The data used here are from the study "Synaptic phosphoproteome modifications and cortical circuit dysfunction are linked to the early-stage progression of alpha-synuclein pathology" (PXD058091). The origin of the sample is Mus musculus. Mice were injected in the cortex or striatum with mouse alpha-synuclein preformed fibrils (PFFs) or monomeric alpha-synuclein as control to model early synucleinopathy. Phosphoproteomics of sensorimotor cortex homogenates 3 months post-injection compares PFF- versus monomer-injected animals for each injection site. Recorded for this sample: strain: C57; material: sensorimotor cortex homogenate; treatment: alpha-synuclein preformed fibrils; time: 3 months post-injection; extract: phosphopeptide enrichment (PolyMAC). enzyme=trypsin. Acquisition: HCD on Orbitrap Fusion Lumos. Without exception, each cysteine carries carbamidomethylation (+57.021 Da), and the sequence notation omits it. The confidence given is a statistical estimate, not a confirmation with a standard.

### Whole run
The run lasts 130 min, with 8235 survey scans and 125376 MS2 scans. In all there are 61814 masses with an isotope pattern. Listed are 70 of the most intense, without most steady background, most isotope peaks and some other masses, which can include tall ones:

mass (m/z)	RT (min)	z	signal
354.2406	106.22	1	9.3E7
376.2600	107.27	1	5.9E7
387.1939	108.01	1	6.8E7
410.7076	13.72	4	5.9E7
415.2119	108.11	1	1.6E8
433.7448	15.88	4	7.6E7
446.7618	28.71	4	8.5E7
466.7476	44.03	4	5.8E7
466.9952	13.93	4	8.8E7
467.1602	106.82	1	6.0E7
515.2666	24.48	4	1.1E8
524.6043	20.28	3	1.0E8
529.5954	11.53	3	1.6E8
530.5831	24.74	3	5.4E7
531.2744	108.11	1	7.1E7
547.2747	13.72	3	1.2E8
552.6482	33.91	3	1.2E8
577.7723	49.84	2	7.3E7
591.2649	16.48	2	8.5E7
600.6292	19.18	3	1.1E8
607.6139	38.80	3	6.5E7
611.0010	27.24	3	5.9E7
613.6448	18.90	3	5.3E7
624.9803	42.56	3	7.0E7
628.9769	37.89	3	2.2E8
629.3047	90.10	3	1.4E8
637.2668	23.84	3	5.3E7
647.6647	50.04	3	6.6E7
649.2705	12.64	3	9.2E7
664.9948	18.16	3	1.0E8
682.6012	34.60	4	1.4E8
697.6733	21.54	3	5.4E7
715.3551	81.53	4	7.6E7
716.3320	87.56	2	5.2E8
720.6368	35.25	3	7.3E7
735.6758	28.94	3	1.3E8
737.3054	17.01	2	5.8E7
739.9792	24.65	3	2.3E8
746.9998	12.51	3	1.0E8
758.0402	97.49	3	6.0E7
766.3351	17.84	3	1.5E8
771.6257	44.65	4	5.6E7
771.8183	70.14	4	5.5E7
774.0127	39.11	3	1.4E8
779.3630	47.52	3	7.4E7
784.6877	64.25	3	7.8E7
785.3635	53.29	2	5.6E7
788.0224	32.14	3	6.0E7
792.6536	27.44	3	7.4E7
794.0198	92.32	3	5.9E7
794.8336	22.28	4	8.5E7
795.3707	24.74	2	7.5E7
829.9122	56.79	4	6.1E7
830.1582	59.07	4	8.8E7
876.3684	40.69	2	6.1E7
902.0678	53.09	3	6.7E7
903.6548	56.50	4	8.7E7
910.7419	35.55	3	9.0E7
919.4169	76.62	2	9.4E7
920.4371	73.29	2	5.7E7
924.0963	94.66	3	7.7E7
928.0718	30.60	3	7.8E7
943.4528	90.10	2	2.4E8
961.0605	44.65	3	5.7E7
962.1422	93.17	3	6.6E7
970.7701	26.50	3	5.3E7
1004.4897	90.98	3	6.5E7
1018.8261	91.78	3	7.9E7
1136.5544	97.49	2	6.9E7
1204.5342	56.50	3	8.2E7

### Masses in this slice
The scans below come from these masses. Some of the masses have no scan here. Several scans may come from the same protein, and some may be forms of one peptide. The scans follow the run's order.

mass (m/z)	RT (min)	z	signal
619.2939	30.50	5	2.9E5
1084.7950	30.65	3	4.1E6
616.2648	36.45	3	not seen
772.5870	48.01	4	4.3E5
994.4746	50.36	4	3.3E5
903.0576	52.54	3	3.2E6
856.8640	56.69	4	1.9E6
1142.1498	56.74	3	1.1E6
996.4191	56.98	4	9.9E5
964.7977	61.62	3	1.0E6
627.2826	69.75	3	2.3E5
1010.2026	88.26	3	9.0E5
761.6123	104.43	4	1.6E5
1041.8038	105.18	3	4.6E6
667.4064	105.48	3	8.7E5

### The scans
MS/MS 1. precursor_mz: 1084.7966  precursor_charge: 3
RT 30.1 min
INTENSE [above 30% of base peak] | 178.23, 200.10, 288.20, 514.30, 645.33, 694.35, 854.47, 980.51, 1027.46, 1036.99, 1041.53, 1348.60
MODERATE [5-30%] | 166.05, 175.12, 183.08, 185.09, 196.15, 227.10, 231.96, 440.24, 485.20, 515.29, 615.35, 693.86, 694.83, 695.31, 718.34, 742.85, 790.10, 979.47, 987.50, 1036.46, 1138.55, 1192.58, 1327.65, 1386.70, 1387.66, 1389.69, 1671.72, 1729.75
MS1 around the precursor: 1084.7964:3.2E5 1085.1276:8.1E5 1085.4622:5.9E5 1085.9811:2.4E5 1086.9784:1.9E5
Fragment assignments:
y1: 175.12
y2: 288.20
y4: 514.30
y5: 615.35
y8: 854.47
y14 2+: 742.85
b2: 200.10
y10-H3PO4: 980.51
y13-H3PO4 2+: 645.33
y14-H3PO4: 1386.70
y14-H3PO4 2+: 693.86
b2-NH3: 183.08
internal-PSDNA: 485.20
Suggested sequence: AQPSDNAPEKGNKS(ph)PS(ph)PPPDGS(ph)PAATPEIR
Estimated confidence: about even, 60%
Not ruled out: AQPS(ph)DNAPEKGNKSPS(ph)PPPDGS(ph)PAATPEIR [less likely, 10%]; AQPS(ph)DNAPEKGNKS(ph)PSPPPDGS(ph)PAATPEIR [less likely, 10%]

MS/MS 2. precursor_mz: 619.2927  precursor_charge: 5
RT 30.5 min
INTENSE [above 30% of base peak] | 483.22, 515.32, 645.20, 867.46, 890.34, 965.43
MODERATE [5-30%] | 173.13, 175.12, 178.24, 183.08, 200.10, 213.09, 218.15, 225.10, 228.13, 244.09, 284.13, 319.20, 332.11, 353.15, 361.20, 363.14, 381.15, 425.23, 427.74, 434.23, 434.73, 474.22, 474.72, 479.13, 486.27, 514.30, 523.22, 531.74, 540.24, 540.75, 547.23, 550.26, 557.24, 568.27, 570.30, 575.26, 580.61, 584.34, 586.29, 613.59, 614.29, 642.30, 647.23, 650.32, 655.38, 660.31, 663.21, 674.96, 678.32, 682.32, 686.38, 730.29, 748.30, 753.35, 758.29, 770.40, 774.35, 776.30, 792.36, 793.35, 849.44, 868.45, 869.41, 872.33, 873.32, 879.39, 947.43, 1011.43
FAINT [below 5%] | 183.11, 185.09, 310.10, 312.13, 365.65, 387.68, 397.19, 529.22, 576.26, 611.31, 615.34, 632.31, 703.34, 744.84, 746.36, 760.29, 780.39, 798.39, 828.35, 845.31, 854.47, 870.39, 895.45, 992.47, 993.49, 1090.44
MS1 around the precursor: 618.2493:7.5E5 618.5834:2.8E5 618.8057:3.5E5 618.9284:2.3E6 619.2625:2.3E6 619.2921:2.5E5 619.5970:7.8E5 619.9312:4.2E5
Fragment assignments:
y1: 175.12
y4: 514.30
y5: 615.34
y6: 686.38
y8: 854.47
y8 2+: 427.74
b2: 200.10
b2-NH3: 183.08
b13-H2O 2+: 660.31
Suggested sequence: AQPSDNAPEKGNKS(ph)PSPPPDGSPAATPEIR
Estimated confidence: less likely, 20%
Not ruled out: AQPSDNAPEKGNKSPS(ph)PPPDGSPAATPEIR [less likely, 20%]; AQPSDNAPEKGNKSPSPPPDGS(ph)PAATPEIR [less likely, 10%]; AQPS(ph)DNAPEKGNKSPSPPPDGSPAATPEIR [less likely, 5%]

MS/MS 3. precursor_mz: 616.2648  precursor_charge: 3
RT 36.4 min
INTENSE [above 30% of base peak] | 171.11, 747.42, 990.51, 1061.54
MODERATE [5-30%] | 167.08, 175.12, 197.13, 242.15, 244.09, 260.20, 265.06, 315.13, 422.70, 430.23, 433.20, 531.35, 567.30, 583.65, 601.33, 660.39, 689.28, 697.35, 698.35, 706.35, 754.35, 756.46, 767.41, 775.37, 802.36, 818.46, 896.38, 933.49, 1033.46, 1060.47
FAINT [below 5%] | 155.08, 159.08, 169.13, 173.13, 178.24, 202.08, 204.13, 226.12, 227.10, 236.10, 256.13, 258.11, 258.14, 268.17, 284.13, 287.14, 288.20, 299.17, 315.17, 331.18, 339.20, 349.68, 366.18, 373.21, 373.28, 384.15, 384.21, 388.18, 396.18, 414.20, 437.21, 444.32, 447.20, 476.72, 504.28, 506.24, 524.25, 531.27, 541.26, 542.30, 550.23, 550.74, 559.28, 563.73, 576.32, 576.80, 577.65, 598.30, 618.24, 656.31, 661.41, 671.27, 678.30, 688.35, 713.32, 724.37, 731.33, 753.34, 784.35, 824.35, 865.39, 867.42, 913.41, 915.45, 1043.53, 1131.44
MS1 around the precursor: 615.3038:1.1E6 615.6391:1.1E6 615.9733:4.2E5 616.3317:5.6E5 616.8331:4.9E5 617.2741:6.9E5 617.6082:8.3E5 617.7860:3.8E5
Fragment assignments: none
Suggested sequence: unknown

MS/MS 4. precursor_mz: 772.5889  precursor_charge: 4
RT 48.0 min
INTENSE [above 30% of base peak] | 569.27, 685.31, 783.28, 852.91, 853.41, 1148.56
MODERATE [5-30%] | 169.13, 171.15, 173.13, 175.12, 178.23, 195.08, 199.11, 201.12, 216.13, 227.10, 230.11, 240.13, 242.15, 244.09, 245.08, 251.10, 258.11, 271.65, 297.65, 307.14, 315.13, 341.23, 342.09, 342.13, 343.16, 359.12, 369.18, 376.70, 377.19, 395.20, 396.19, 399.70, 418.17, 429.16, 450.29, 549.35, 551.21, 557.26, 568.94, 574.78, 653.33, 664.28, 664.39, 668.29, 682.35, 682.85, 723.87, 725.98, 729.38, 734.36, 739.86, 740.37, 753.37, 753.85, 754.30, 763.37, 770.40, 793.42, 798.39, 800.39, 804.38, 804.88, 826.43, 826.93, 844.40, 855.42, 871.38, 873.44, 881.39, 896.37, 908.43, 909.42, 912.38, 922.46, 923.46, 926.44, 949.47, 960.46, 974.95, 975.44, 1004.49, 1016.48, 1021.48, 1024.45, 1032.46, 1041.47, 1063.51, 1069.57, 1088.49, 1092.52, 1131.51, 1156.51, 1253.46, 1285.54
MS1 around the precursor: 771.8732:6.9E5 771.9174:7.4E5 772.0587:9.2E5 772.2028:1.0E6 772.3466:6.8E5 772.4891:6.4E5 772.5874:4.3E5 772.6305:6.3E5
Fragment assignments:
y1: 175.12
y3: 450.29
y4: 549.35
y6: 793.42
y7: 922.46
y9: 1148.56
y9 2+: 574.78
y11 2+: 682.35
y12 2+: 739.86
y13 2+: 804.38
y14 2+: 852.91
y14 3+: 568.94
y16 2+: 974.95
y17 2+: 1032.46
b3: 341.23
b6: 783.28
b7: 896.37
y14-NH3 2+: 844.40
y15-H2O 2+: 908.43
b6-H3PO4: 685.31
b6-H3PO4 2+: 343.16
b7-H3PO4: 798.39
b7-H3PO4 2+: 399.70
b8-H3PO4: 926.44
b9-H3PO4: 1041.47
b10-H3PO4: 1156.51
b11-H3PO4: 1285.54
internal-EP-CO: 199.11
internal-SK: 216.13
internal-EP: 227.10
internal-LQ: 242.15
internal-QD: 244.09
internal-DE: 245.08
internal-DEP: 342.13
internal-QDD: 359.12
internal-PEDS: 429.16
internal-PEDSK: 557.26
y14 3+ 13C: 569.27
y11 2+ 13C: 682.85
y13 2+ 13C: 804.88
y14 2+ 13C: 853.41
y7 13C: 923.46
Suggested sequence: RAIS(ph)CDLQDDEPEDSKPEEEDVFKR
Estimated confidence: almost certain, 99%
Not ruled out: n/a

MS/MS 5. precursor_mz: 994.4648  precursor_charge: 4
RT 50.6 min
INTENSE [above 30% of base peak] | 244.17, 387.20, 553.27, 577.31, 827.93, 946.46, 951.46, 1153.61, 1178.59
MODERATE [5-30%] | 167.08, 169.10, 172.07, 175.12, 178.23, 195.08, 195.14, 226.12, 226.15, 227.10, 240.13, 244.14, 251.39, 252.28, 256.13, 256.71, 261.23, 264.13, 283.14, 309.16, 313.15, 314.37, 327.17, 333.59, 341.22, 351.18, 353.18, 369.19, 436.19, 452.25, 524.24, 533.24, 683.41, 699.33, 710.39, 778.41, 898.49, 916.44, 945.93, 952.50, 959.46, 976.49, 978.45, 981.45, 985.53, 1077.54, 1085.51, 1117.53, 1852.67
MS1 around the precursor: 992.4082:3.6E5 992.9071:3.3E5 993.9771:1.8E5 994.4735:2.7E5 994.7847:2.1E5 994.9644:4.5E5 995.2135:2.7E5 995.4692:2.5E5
Fragment assignments:
y2: 244.17
y7: 683.41
y10: 898.49
y11: 985.53
y13: 1153.61
y13 2+: 577.31
b2: 172.07
b4: 387.20
y2-H2O: 226.15
b3-NH3: 283.14
b4-H2O: 369.19
b6-H3PO4: 553.27
b10-H3PO4: 959.46
internal-PGA: 226.12
internal-PAA: 240.13
internal-PAS: 256.13
internal-PGAT: 327.17
internal-VNH: 351.18
Suggested sequence: GNKSPS(ph)PPPDGS(ph)PAATPEIRVNHEPEPASGASPGATIPK
Estimated confidence: less likely, 25%
Not ruled out: GNKSPS(ph)PPPDGSPAAT(ph)PEIRVNHEPEPASGASPGATIPK [less likely, 15%]; GNKS(ph)PSPPPDGS(ph)PAATPEIRVNHEPEPASGASPGATIPK [less likely, 5%]

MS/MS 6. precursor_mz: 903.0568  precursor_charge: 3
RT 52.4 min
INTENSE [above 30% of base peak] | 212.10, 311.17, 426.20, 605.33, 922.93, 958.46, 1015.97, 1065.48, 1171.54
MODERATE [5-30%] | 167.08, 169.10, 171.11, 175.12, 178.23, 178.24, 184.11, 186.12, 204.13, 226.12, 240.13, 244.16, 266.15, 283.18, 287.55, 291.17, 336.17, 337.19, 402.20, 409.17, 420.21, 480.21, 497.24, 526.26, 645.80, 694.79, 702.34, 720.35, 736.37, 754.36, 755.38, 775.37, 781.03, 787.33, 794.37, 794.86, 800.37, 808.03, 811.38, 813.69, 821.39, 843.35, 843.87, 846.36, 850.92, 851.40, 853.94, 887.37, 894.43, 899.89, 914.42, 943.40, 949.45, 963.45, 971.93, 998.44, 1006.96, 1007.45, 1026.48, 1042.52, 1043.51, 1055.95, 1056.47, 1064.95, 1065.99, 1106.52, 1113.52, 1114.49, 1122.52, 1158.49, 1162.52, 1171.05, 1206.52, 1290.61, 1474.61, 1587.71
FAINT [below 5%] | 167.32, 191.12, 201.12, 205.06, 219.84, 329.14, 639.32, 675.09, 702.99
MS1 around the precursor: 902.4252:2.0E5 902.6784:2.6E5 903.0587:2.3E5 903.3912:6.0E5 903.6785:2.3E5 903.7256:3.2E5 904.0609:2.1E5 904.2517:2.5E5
Fragment assignments:
y2: 204.13
y3: 291.17
y4: 420.21
y6: 605.33
y7: 720.35
y10: 1158.49
y12 2+: 694.79
y23 3+: 846.36
b2: 171.11
y2-H2O: 186.12
y4-H2O: 402.20
y7-H2O: 702.34
y12-H3PO4 2+: 645.80
y15-H3PO4 2+: 843.35
y18-H3PO4 2+: 971.93
y20-H3PO4 2+: 1064.95
y21-H3PO4 2+: 1114.49
b9-NH3: 794.37
internal-VPN: 311.17
internal-NVD: 329.14
internal-PNVD: 426.20
internal-PNVDA: 497.24
Suggested sequence: AVPNVDAGSIIS(ph)DTERS(ph)DDGKESGK
Estimated confidence: more likely than not, 70%
Not ruled out: AVPNVDAGSIIS(ph)DT(ph)ERSDDGKESGK [less likely, 25%]

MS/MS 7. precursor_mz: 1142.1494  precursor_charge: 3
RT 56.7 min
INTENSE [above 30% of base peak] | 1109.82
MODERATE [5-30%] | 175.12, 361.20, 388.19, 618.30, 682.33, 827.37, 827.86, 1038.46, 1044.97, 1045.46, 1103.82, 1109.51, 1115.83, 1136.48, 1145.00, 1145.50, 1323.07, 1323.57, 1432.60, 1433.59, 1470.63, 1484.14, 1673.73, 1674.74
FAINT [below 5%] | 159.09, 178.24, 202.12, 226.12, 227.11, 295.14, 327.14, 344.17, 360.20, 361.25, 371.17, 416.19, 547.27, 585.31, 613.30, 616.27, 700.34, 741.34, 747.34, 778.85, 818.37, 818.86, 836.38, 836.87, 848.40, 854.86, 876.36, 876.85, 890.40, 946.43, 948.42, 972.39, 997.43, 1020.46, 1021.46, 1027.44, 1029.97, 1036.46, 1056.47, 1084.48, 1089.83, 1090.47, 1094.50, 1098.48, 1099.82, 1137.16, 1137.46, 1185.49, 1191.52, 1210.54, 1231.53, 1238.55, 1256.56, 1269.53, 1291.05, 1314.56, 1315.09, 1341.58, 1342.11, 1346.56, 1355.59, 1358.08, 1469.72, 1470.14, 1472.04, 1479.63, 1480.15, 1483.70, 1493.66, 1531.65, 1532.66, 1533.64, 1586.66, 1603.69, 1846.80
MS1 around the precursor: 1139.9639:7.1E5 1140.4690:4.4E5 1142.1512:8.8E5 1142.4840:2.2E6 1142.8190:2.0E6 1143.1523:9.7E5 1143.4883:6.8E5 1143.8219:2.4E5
Fragment assignments:
y1: 175.12
y2: 361.20
y4: 547.27
y5: 618.30
y6: 747.34
y7: 818.37
y8: 946.43
y9: 1109.51
y10: 1269.53
y11: 1432.60
y12: 1531.65
y14: 1673.73
y18 2+: 1044.97
y20 2+: 1145.00
y24 2+: 1323.07
b4: 388.19
b6: 613.30
b17 2+: 876.36
y2-NH3: 344.17
y18-NH3 2+: 1036.46
y24-NH3 2+: 1314.56
y27-H3PO4 2+: 1470.14
b4-NH3: 371.17
b7-H3PO4: 682.33
b11-H3PO4: 1038.46
b13-H3PO4: 1238.55
b15-H3PO4 2+: 741.34
b17-H3PO4 2+: 827.37
a4: 360.20
a6: 585.31
prec-NH3 3+: 1136.48
internal-SRGD: 416.19
immonium W: 159.09
b17-H3PO4 2+ 13C: 827.86
y18 2+ 13C: 1045.46
y20 2+ 13C: 1145.50
y11 13C: 1433.59
y27-H3PO4 2+ 13C: 1470.63
y12 13C: 1532.66
y14 13C: 1674.74
Suggested sequence: SGSRPQS(ph)PSGDAESRGDAAVYCYQAEAGEWR
Estimated confidence: highly likely, 90%
Not ruled out: SGSRPQSPS(ph)GDAESRGDAAVYCYQAEAGEWR [less likely, 5%]

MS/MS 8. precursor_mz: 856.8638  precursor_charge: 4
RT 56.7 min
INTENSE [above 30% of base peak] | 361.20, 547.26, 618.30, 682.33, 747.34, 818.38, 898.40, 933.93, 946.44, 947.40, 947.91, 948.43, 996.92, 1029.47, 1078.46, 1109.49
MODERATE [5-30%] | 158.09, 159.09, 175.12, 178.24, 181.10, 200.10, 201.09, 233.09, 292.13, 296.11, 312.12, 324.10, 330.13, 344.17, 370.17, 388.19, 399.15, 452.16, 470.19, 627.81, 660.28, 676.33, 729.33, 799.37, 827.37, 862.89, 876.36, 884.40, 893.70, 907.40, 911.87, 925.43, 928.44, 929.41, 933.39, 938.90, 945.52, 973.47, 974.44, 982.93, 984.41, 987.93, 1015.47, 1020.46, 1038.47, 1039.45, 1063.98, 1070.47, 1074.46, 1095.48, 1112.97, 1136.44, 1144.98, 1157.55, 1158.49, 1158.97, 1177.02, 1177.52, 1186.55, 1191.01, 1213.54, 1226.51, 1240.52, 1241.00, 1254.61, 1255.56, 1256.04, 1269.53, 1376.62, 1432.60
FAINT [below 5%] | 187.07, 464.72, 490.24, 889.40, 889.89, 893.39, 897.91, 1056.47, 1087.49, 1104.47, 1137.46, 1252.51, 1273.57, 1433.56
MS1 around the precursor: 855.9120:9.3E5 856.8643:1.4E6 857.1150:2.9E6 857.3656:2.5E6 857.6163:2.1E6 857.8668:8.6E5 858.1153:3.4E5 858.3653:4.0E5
The same neutral mass as scan 7, at another charge and at about the same time. The peaks in common include scan 7's y4, y5, y6, y7, y8, y9, y10 and y11.
Fragment assignments:
y1: 175.12
y2: 361.20
y3: 490.24
y4: 547.26
y5: 618.30
y6: 747.34
y7: 818.38
y8: 946.44
y9: 1109.49
y10: 1269.53
y11: 1432.60
b4: 388.19
b11: 1136.44
b17 2+: 876.36
b18 2+: 911.87
b19 2+: 947.40
b20 2+: 996.92
b21 2+: 1078.46
b22 2+: 1158.49
y1-NH3: 158.09
y2-NH3: 344.17
y6-H2O: 729.33
y8-H2O: 928.44
y8-NH3: 929.41
y8-H2O 2+: 464.72
y10-NH3: 1252.51
b7-H3PO4: 682.33
b11-H3PO4: 1038.47
b17-H3PO4 2+: 827.37
b18-H3PO4 2+: 862.89
b19-H3PO4 2+: 898.40
b20-H2O 2+: 987.93
b21-H3PO4 2+: 1029.47
b23-H3PO4 2+: 1191.01
internal-DA: 187.07
internal-QA: 200.10
internal-AE: 201.09
internal-YQ: 292.13
internal-YC-CO: 296.11
internal-YC: 324.10
internal-CYQ: 452.16
immonium W: 159.09
b19 2+ 13C: 947.91
Suggested sequence: SGSRPQS(ph)PSGDAESRGDAAVYCYQAEAGEWR
Estimated confidence: highly likely, 90%
Not ruled out: n/a

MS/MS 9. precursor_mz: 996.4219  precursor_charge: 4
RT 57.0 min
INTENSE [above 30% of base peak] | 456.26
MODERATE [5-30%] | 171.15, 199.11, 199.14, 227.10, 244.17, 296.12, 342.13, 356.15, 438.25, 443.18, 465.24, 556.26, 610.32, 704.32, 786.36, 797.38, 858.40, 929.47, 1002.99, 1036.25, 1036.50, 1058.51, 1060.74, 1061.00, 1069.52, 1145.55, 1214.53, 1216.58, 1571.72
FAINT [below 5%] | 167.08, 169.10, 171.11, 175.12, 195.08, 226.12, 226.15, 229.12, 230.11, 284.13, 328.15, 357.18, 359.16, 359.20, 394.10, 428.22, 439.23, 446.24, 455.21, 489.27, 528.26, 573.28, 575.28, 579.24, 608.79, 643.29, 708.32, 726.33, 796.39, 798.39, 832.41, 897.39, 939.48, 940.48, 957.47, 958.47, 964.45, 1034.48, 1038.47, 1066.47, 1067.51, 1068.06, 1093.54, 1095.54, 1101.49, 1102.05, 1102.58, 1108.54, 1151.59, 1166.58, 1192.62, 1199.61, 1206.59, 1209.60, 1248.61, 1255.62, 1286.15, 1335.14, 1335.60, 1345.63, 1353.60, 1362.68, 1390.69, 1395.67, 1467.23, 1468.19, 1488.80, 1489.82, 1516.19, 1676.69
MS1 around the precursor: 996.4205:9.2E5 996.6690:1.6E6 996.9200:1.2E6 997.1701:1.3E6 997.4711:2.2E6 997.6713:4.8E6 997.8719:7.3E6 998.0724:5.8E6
Fragment assignments:
y1: 175.12
y3: 359.20
y4: 456.26
y7: 797.38
b2: 199.14
b7: 858.40
b8: 957.47
y4-H2O: 438.25
y4-NH3: 439.23
y10-H3PO4: 1034.48
y19-H3PO4 2+: 1066.47
b12-H2O: 1255.62
a2: 171.15
a8: 929.47
internal-SAA: 230.11
internal-PED: 342.13
internal-PEE: 356.15
internal-ETQ: 359.16
internal-S(ph)PE: 394.10
internal-ESPE: 443.18
b8 13C: 958.47
Suggested sequence: VVETQWDVSSAAS(ph)PESPEECARPEEPAS(ph)PEDPPSR
Estimated confidence: less likely, 35%
Not ruled out: VVETQWDVSSAASPES(ph)PEECARPEEPAS(ph)PEDPPSR [less likely, 25%]; VVETQWDVS(ph)SAASPESPEECARPEEPAS(ph)PEDPPSR [less likely, 10%]; VVETQWDVSS(ph)AASPESPEECARPEEPAS(ph)PEDPPSR [less likely, 10%]

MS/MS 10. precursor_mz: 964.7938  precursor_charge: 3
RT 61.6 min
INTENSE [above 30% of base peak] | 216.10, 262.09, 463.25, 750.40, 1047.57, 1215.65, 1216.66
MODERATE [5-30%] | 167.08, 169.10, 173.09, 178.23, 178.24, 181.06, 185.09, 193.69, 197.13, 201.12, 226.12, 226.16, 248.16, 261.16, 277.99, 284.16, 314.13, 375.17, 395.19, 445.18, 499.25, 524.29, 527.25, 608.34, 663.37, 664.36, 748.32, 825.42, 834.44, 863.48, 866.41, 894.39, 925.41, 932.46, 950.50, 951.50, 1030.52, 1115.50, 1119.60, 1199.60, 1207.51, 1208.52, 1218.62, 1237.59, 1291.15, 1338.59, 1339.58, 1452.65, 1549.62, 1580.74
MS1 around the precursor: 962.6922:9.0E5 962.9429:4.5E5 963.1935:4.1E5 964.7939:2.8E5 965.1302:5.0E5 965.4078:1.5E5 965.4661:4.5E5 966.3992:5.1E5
Fragment assignments:
y2: 248.16
y4: 463.25
y6: 663.37
y7: 750.40
y8: 863.48
y10: 1047.57
y10 2+: 524.29
y12: 1215.65
y12 2+: 608.34
b2: 216.10
b13: 1549.62
b20 2+: 1115.50
y10-NH3: 1030.52
b5-H3PO4: 527.25
b8-H3PO4: 894.39
b11-H3PO4: 1207.51
internal-PS-H2O: 167.08
internal-PA: 169.10
internal-PS: 185.09
internal-SI: 201.12
internal-KP: 226.16
internal-PSE: 314.13
y12 13C: 1216.66
Suggested sequence: SQES(ph)LTEHPSEMLKPAPSISSISQTK
Estimated confidence: more likely than not, 80%
Not ruled out: SQESLT(ph)EHPSEMLKPAPSISSISQTK [less likely, 10%]; SQESLTEHPS(ph)EMLKPAPSISSISQTK [less likely, 5%]

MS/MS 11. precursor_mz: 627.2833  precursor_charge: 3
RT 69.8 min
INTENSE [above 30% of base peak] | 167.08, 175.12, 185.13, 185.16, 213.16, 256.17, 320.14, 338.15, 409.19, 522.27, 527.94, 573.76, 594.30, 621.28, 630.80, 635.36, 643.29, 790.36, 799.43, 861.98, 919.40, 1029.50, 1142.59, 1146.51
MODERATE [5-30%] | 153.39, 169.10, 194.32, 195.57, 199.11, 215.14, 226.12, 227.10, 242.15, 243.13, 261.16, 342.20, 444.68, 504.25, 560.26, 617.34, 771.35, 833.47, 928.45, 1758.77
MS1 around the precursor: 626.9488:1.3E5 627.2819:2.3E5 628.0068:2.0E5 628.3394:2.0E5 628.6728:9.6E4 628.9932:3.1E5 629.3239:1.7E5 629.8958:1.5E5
Fragment assignments:
y1: 175.12
y6 2+: 444.68
y12 2+: 771.35
b3: 338.15
b4: 409.19
b5: 522.27
b6: 635.36
y5-H3PO4: 643.29
y6-H3PO4: 790.36
y9-H3PO4: 1146.51
y9-H3PO4 2+: 573.76
b3-H2O: 320.14
b5-H2O: 504.25
b6-H2O: 617.34
prec-H3PO4 3+: 594.30
prec-NH3 3+: 621.28
Suggested sequence: EAHAILPMQFHS(ph)FDR isolated at M+1
Estimated confidence: almost certain, 99%
Not ruled out: n/a

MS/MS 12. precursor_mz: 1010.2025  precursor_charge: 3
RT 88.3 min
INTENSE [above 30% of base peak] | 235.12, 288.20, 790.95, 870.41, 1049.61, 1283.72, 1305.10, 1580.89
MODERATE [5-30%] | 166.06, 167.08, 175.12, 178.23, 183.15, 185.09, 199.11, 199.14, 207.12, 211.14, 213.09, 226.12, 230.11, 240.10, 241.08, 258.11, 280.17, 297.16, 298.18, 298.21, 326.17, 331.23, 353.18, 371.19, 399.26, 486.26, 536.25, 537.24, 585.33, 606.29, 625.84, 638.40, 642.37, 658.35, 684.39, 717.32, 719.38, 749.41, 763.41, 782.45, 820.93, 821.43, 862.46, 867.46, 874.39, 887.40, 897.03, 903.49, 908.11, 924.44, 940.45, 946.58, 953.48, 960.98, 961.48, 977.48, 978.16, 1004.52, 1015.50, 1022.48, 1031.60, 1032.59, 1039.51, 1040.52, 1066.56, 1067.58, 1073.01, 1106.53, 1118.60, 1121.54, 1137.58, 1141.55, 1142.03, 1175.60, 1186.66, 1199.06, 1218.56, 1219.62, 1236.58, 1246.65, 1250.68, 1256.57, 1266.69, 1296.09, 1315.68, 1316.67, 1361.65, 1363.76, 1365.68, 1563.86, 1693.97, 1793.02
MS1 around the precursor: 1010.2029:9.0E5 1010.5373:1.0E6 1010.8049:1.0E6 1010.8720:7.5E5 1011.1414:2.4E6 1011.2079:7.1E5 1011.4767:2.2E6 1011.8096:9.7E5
Fragment assignments:
y3: 331.23
y6: 638.40
y10: 1049.61
y11: 1186.66
y12: 1283.72
y12 2+: 642.37
y15: 1580.89
y15 2+: 790.95
y16: 1693.97
y17: 1793.02
y17 2+: 897.03
b2: 258.11
b3: 371.19
y10-H2O: 1031.60
y10-NH3: 1032.59
y11-NH3 2+: 585.33
y12-NH3: 1266.69
y15-NH3: 1563.86
b2-H2O: 240.10
b2-NH3: 241.08
b3-H2O: 353.18
b9-H3PO4: 940.45
b10-H3PO4: 1039.51
a2: 230.11
prec-NH3 3+: 1004.52
internal-IPS-H2O: 280.17
internal-IPS: 298.18
internal-VVV: 298.21
internal-TVVV: 399.26
internal-PTSTV: 486.26
Suggested sequence: QEINS(ph)PTSTVVVIPSIPHPSLNHGLLAK
Estimated confidence: more likely than not, 80%
Not ruled out: n/a

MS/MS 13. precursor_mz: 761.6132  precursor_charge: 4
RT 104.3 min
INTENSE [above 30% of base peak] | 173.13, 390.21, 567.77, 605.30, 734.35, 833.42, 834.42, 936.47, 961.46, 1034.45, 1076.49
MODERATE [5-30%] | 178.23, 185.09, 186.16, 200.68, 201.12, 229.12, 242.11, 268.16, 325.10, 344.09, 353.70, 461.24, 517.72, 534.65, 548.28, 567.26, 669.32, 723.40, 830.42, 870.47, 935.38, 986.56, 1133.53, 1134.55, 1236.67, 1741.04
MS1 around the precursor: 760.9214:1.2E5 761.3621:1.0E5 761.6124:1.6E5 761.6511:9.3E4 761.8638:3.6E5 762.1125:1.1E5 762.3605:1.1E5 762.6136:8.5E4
Fragment assignments:
y4: 390.21
y5: 461.24
y6: 548.28
y7: 605.30
y8: 734.35
y9: 833.42
y11: 961.46
y12: 1076.49
b2: 185.09
b9: 935.38
b10: 1034.45
b11: 1133.53
b7-H3PO4: 669.32
b10-H3PO4: 936.47
internal-SL-CO: 173.13
internal-SL: 201.12
internal-VE: 229.12
internal-PAV: 268.16
y9 13C: 834.42
Suggested sequence: SPS(ph)QSSLPAVVVETFSATVN(deam)GAVEGSAGTGR
Estimated confidence: highly likely, 90%
Not ruled out: n/a

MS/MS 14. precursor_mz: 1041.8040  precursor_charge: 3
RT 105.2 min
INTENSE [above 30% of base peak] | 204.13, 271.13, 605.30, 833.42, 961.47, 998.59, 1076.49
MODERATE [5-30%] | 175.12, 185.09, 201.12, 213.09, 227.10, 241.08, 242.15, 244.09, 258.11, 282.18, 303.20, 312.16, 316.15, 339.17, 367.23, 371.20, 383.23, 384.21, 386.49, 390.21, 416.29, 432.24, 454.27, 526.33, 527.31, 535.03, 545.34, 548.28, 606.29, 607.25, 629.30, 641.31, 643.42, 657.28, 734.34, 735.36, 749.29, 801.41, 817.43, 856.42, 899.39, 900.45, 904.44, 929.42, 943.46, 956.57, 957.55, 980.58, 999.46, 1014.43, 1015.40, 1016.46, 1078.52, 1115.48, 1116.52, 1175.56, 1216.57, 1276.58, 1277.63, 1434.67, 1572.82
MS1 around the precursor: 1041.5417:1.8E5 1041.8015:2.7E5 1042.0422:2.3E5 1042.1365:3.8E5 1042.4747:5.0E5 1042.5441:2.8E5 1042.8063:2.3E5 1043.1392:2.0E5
Compared with scan 13, the neutral mass is about 79.97 Da heavier. Recurring here: that scan's b2, y4, y6, y7, y8, y9, y11 and y12.
Fragment assignments:
y1: 175.12
y4: 390.21
y6: 548.28
y7: 605.30
y8: 734.34
y9: 833.42
y10: 904.44
y11: 961.47
y12: 1076.49
y13: 1175.56
y16: 1434.67
b2: 185.09
y11-H2O: 943.46
b7-H3PO4: 749.29
b10-H3PO4: 1016.46
internal-LPA: 282.18
internal-PAVV: 367.23
Suggested sequence: SPS(ph)QS(ph)SLPAVVVETFSATVN(deam)GAVEGSAGTGR
Estimated confidence: highly likely, 90%
Not ruled out: n/a

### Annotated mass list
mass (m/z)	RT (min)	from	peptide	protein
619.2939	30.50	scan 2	AQPSDNAPEKGNKS(ph)PSPPPDGSPAATPEIR (only a guess)	Bin1, if the peptide is right
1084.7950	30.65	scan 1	AQPSDNAPEKGNKS(ph)PS(ph)PPPDGS(ph)PAATPEIR (site uncertain)	Bin1
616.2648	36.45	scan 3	not assigned	-
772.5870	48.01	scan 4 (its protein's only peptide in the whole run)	RAIS(ph)CDLQDDEPEDSKPEEEDVFKR	Cacna1d (rests on one peptide)
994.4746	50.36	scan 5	GNKSPS(ph)PPPDGS(ph)PAATPEIRVNHEPEPASGASPGATIPK (only a guess)	Bin1, if the peptide is right
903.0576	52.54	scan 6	AVPNVDAGSIIS(ph)DTERS(ph)DDGKESGK (site uncertain)	Nbea
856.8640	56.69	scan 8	SGSRPQS(ph)PSGDAESRGDAAVYCYQAEAGEWR	Kbtbd11
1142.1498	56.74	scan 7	SGSRPQS(ph)PSGDAESRGDAAVYCYQAEAGEWR (site uncertain)	Kbtbd11
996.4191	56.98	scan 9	VVETQWDVSSAAS(ph)PESPEECARPEEPAS(ph)PEDPPSR (only a guess)	Kbtbd11, if the peptide is right
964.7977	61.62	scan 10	SQES(ph)LTEHPSEMLKPAPSISSISQTK (site uncertain)	Nbea
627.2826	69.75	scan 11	EAHAILPMQFHS(ph)FDR isolated at M+1	Nbea
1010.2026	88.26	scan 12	QEINS(ph)PTSTVVVIPSIPHPSLNHGLLAK (uncertain)	Nbea, if the peptide is right
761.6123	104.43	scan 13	SPS(ph)QSSLPAVVVETFSATVN(deam)GAVEGSAGTGR	a variant or close relative of Bin1
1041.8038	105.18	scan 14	SPS(ph)QS(ph)SLPAVVVETFSATVN(deam)GAVEGSAGTGR	a variant or close relative of Bin1
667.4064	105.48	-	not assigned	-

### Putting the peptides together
- Scans 1, 13 and 14: 2 peptides of Myc box-dependent-interacting protein 1 (Bin1, O08539) or of its close relatives. Scans 2 and 5 may belong here too.
- Scans 6, 10 and 11: 3 peptides of Neurobeachin (Nbea, Q9EPN1). These scans cover residues 1241-1265, 1704-1729 and 1765-1779 of its 2936 residues. Scan 12 may belong here too.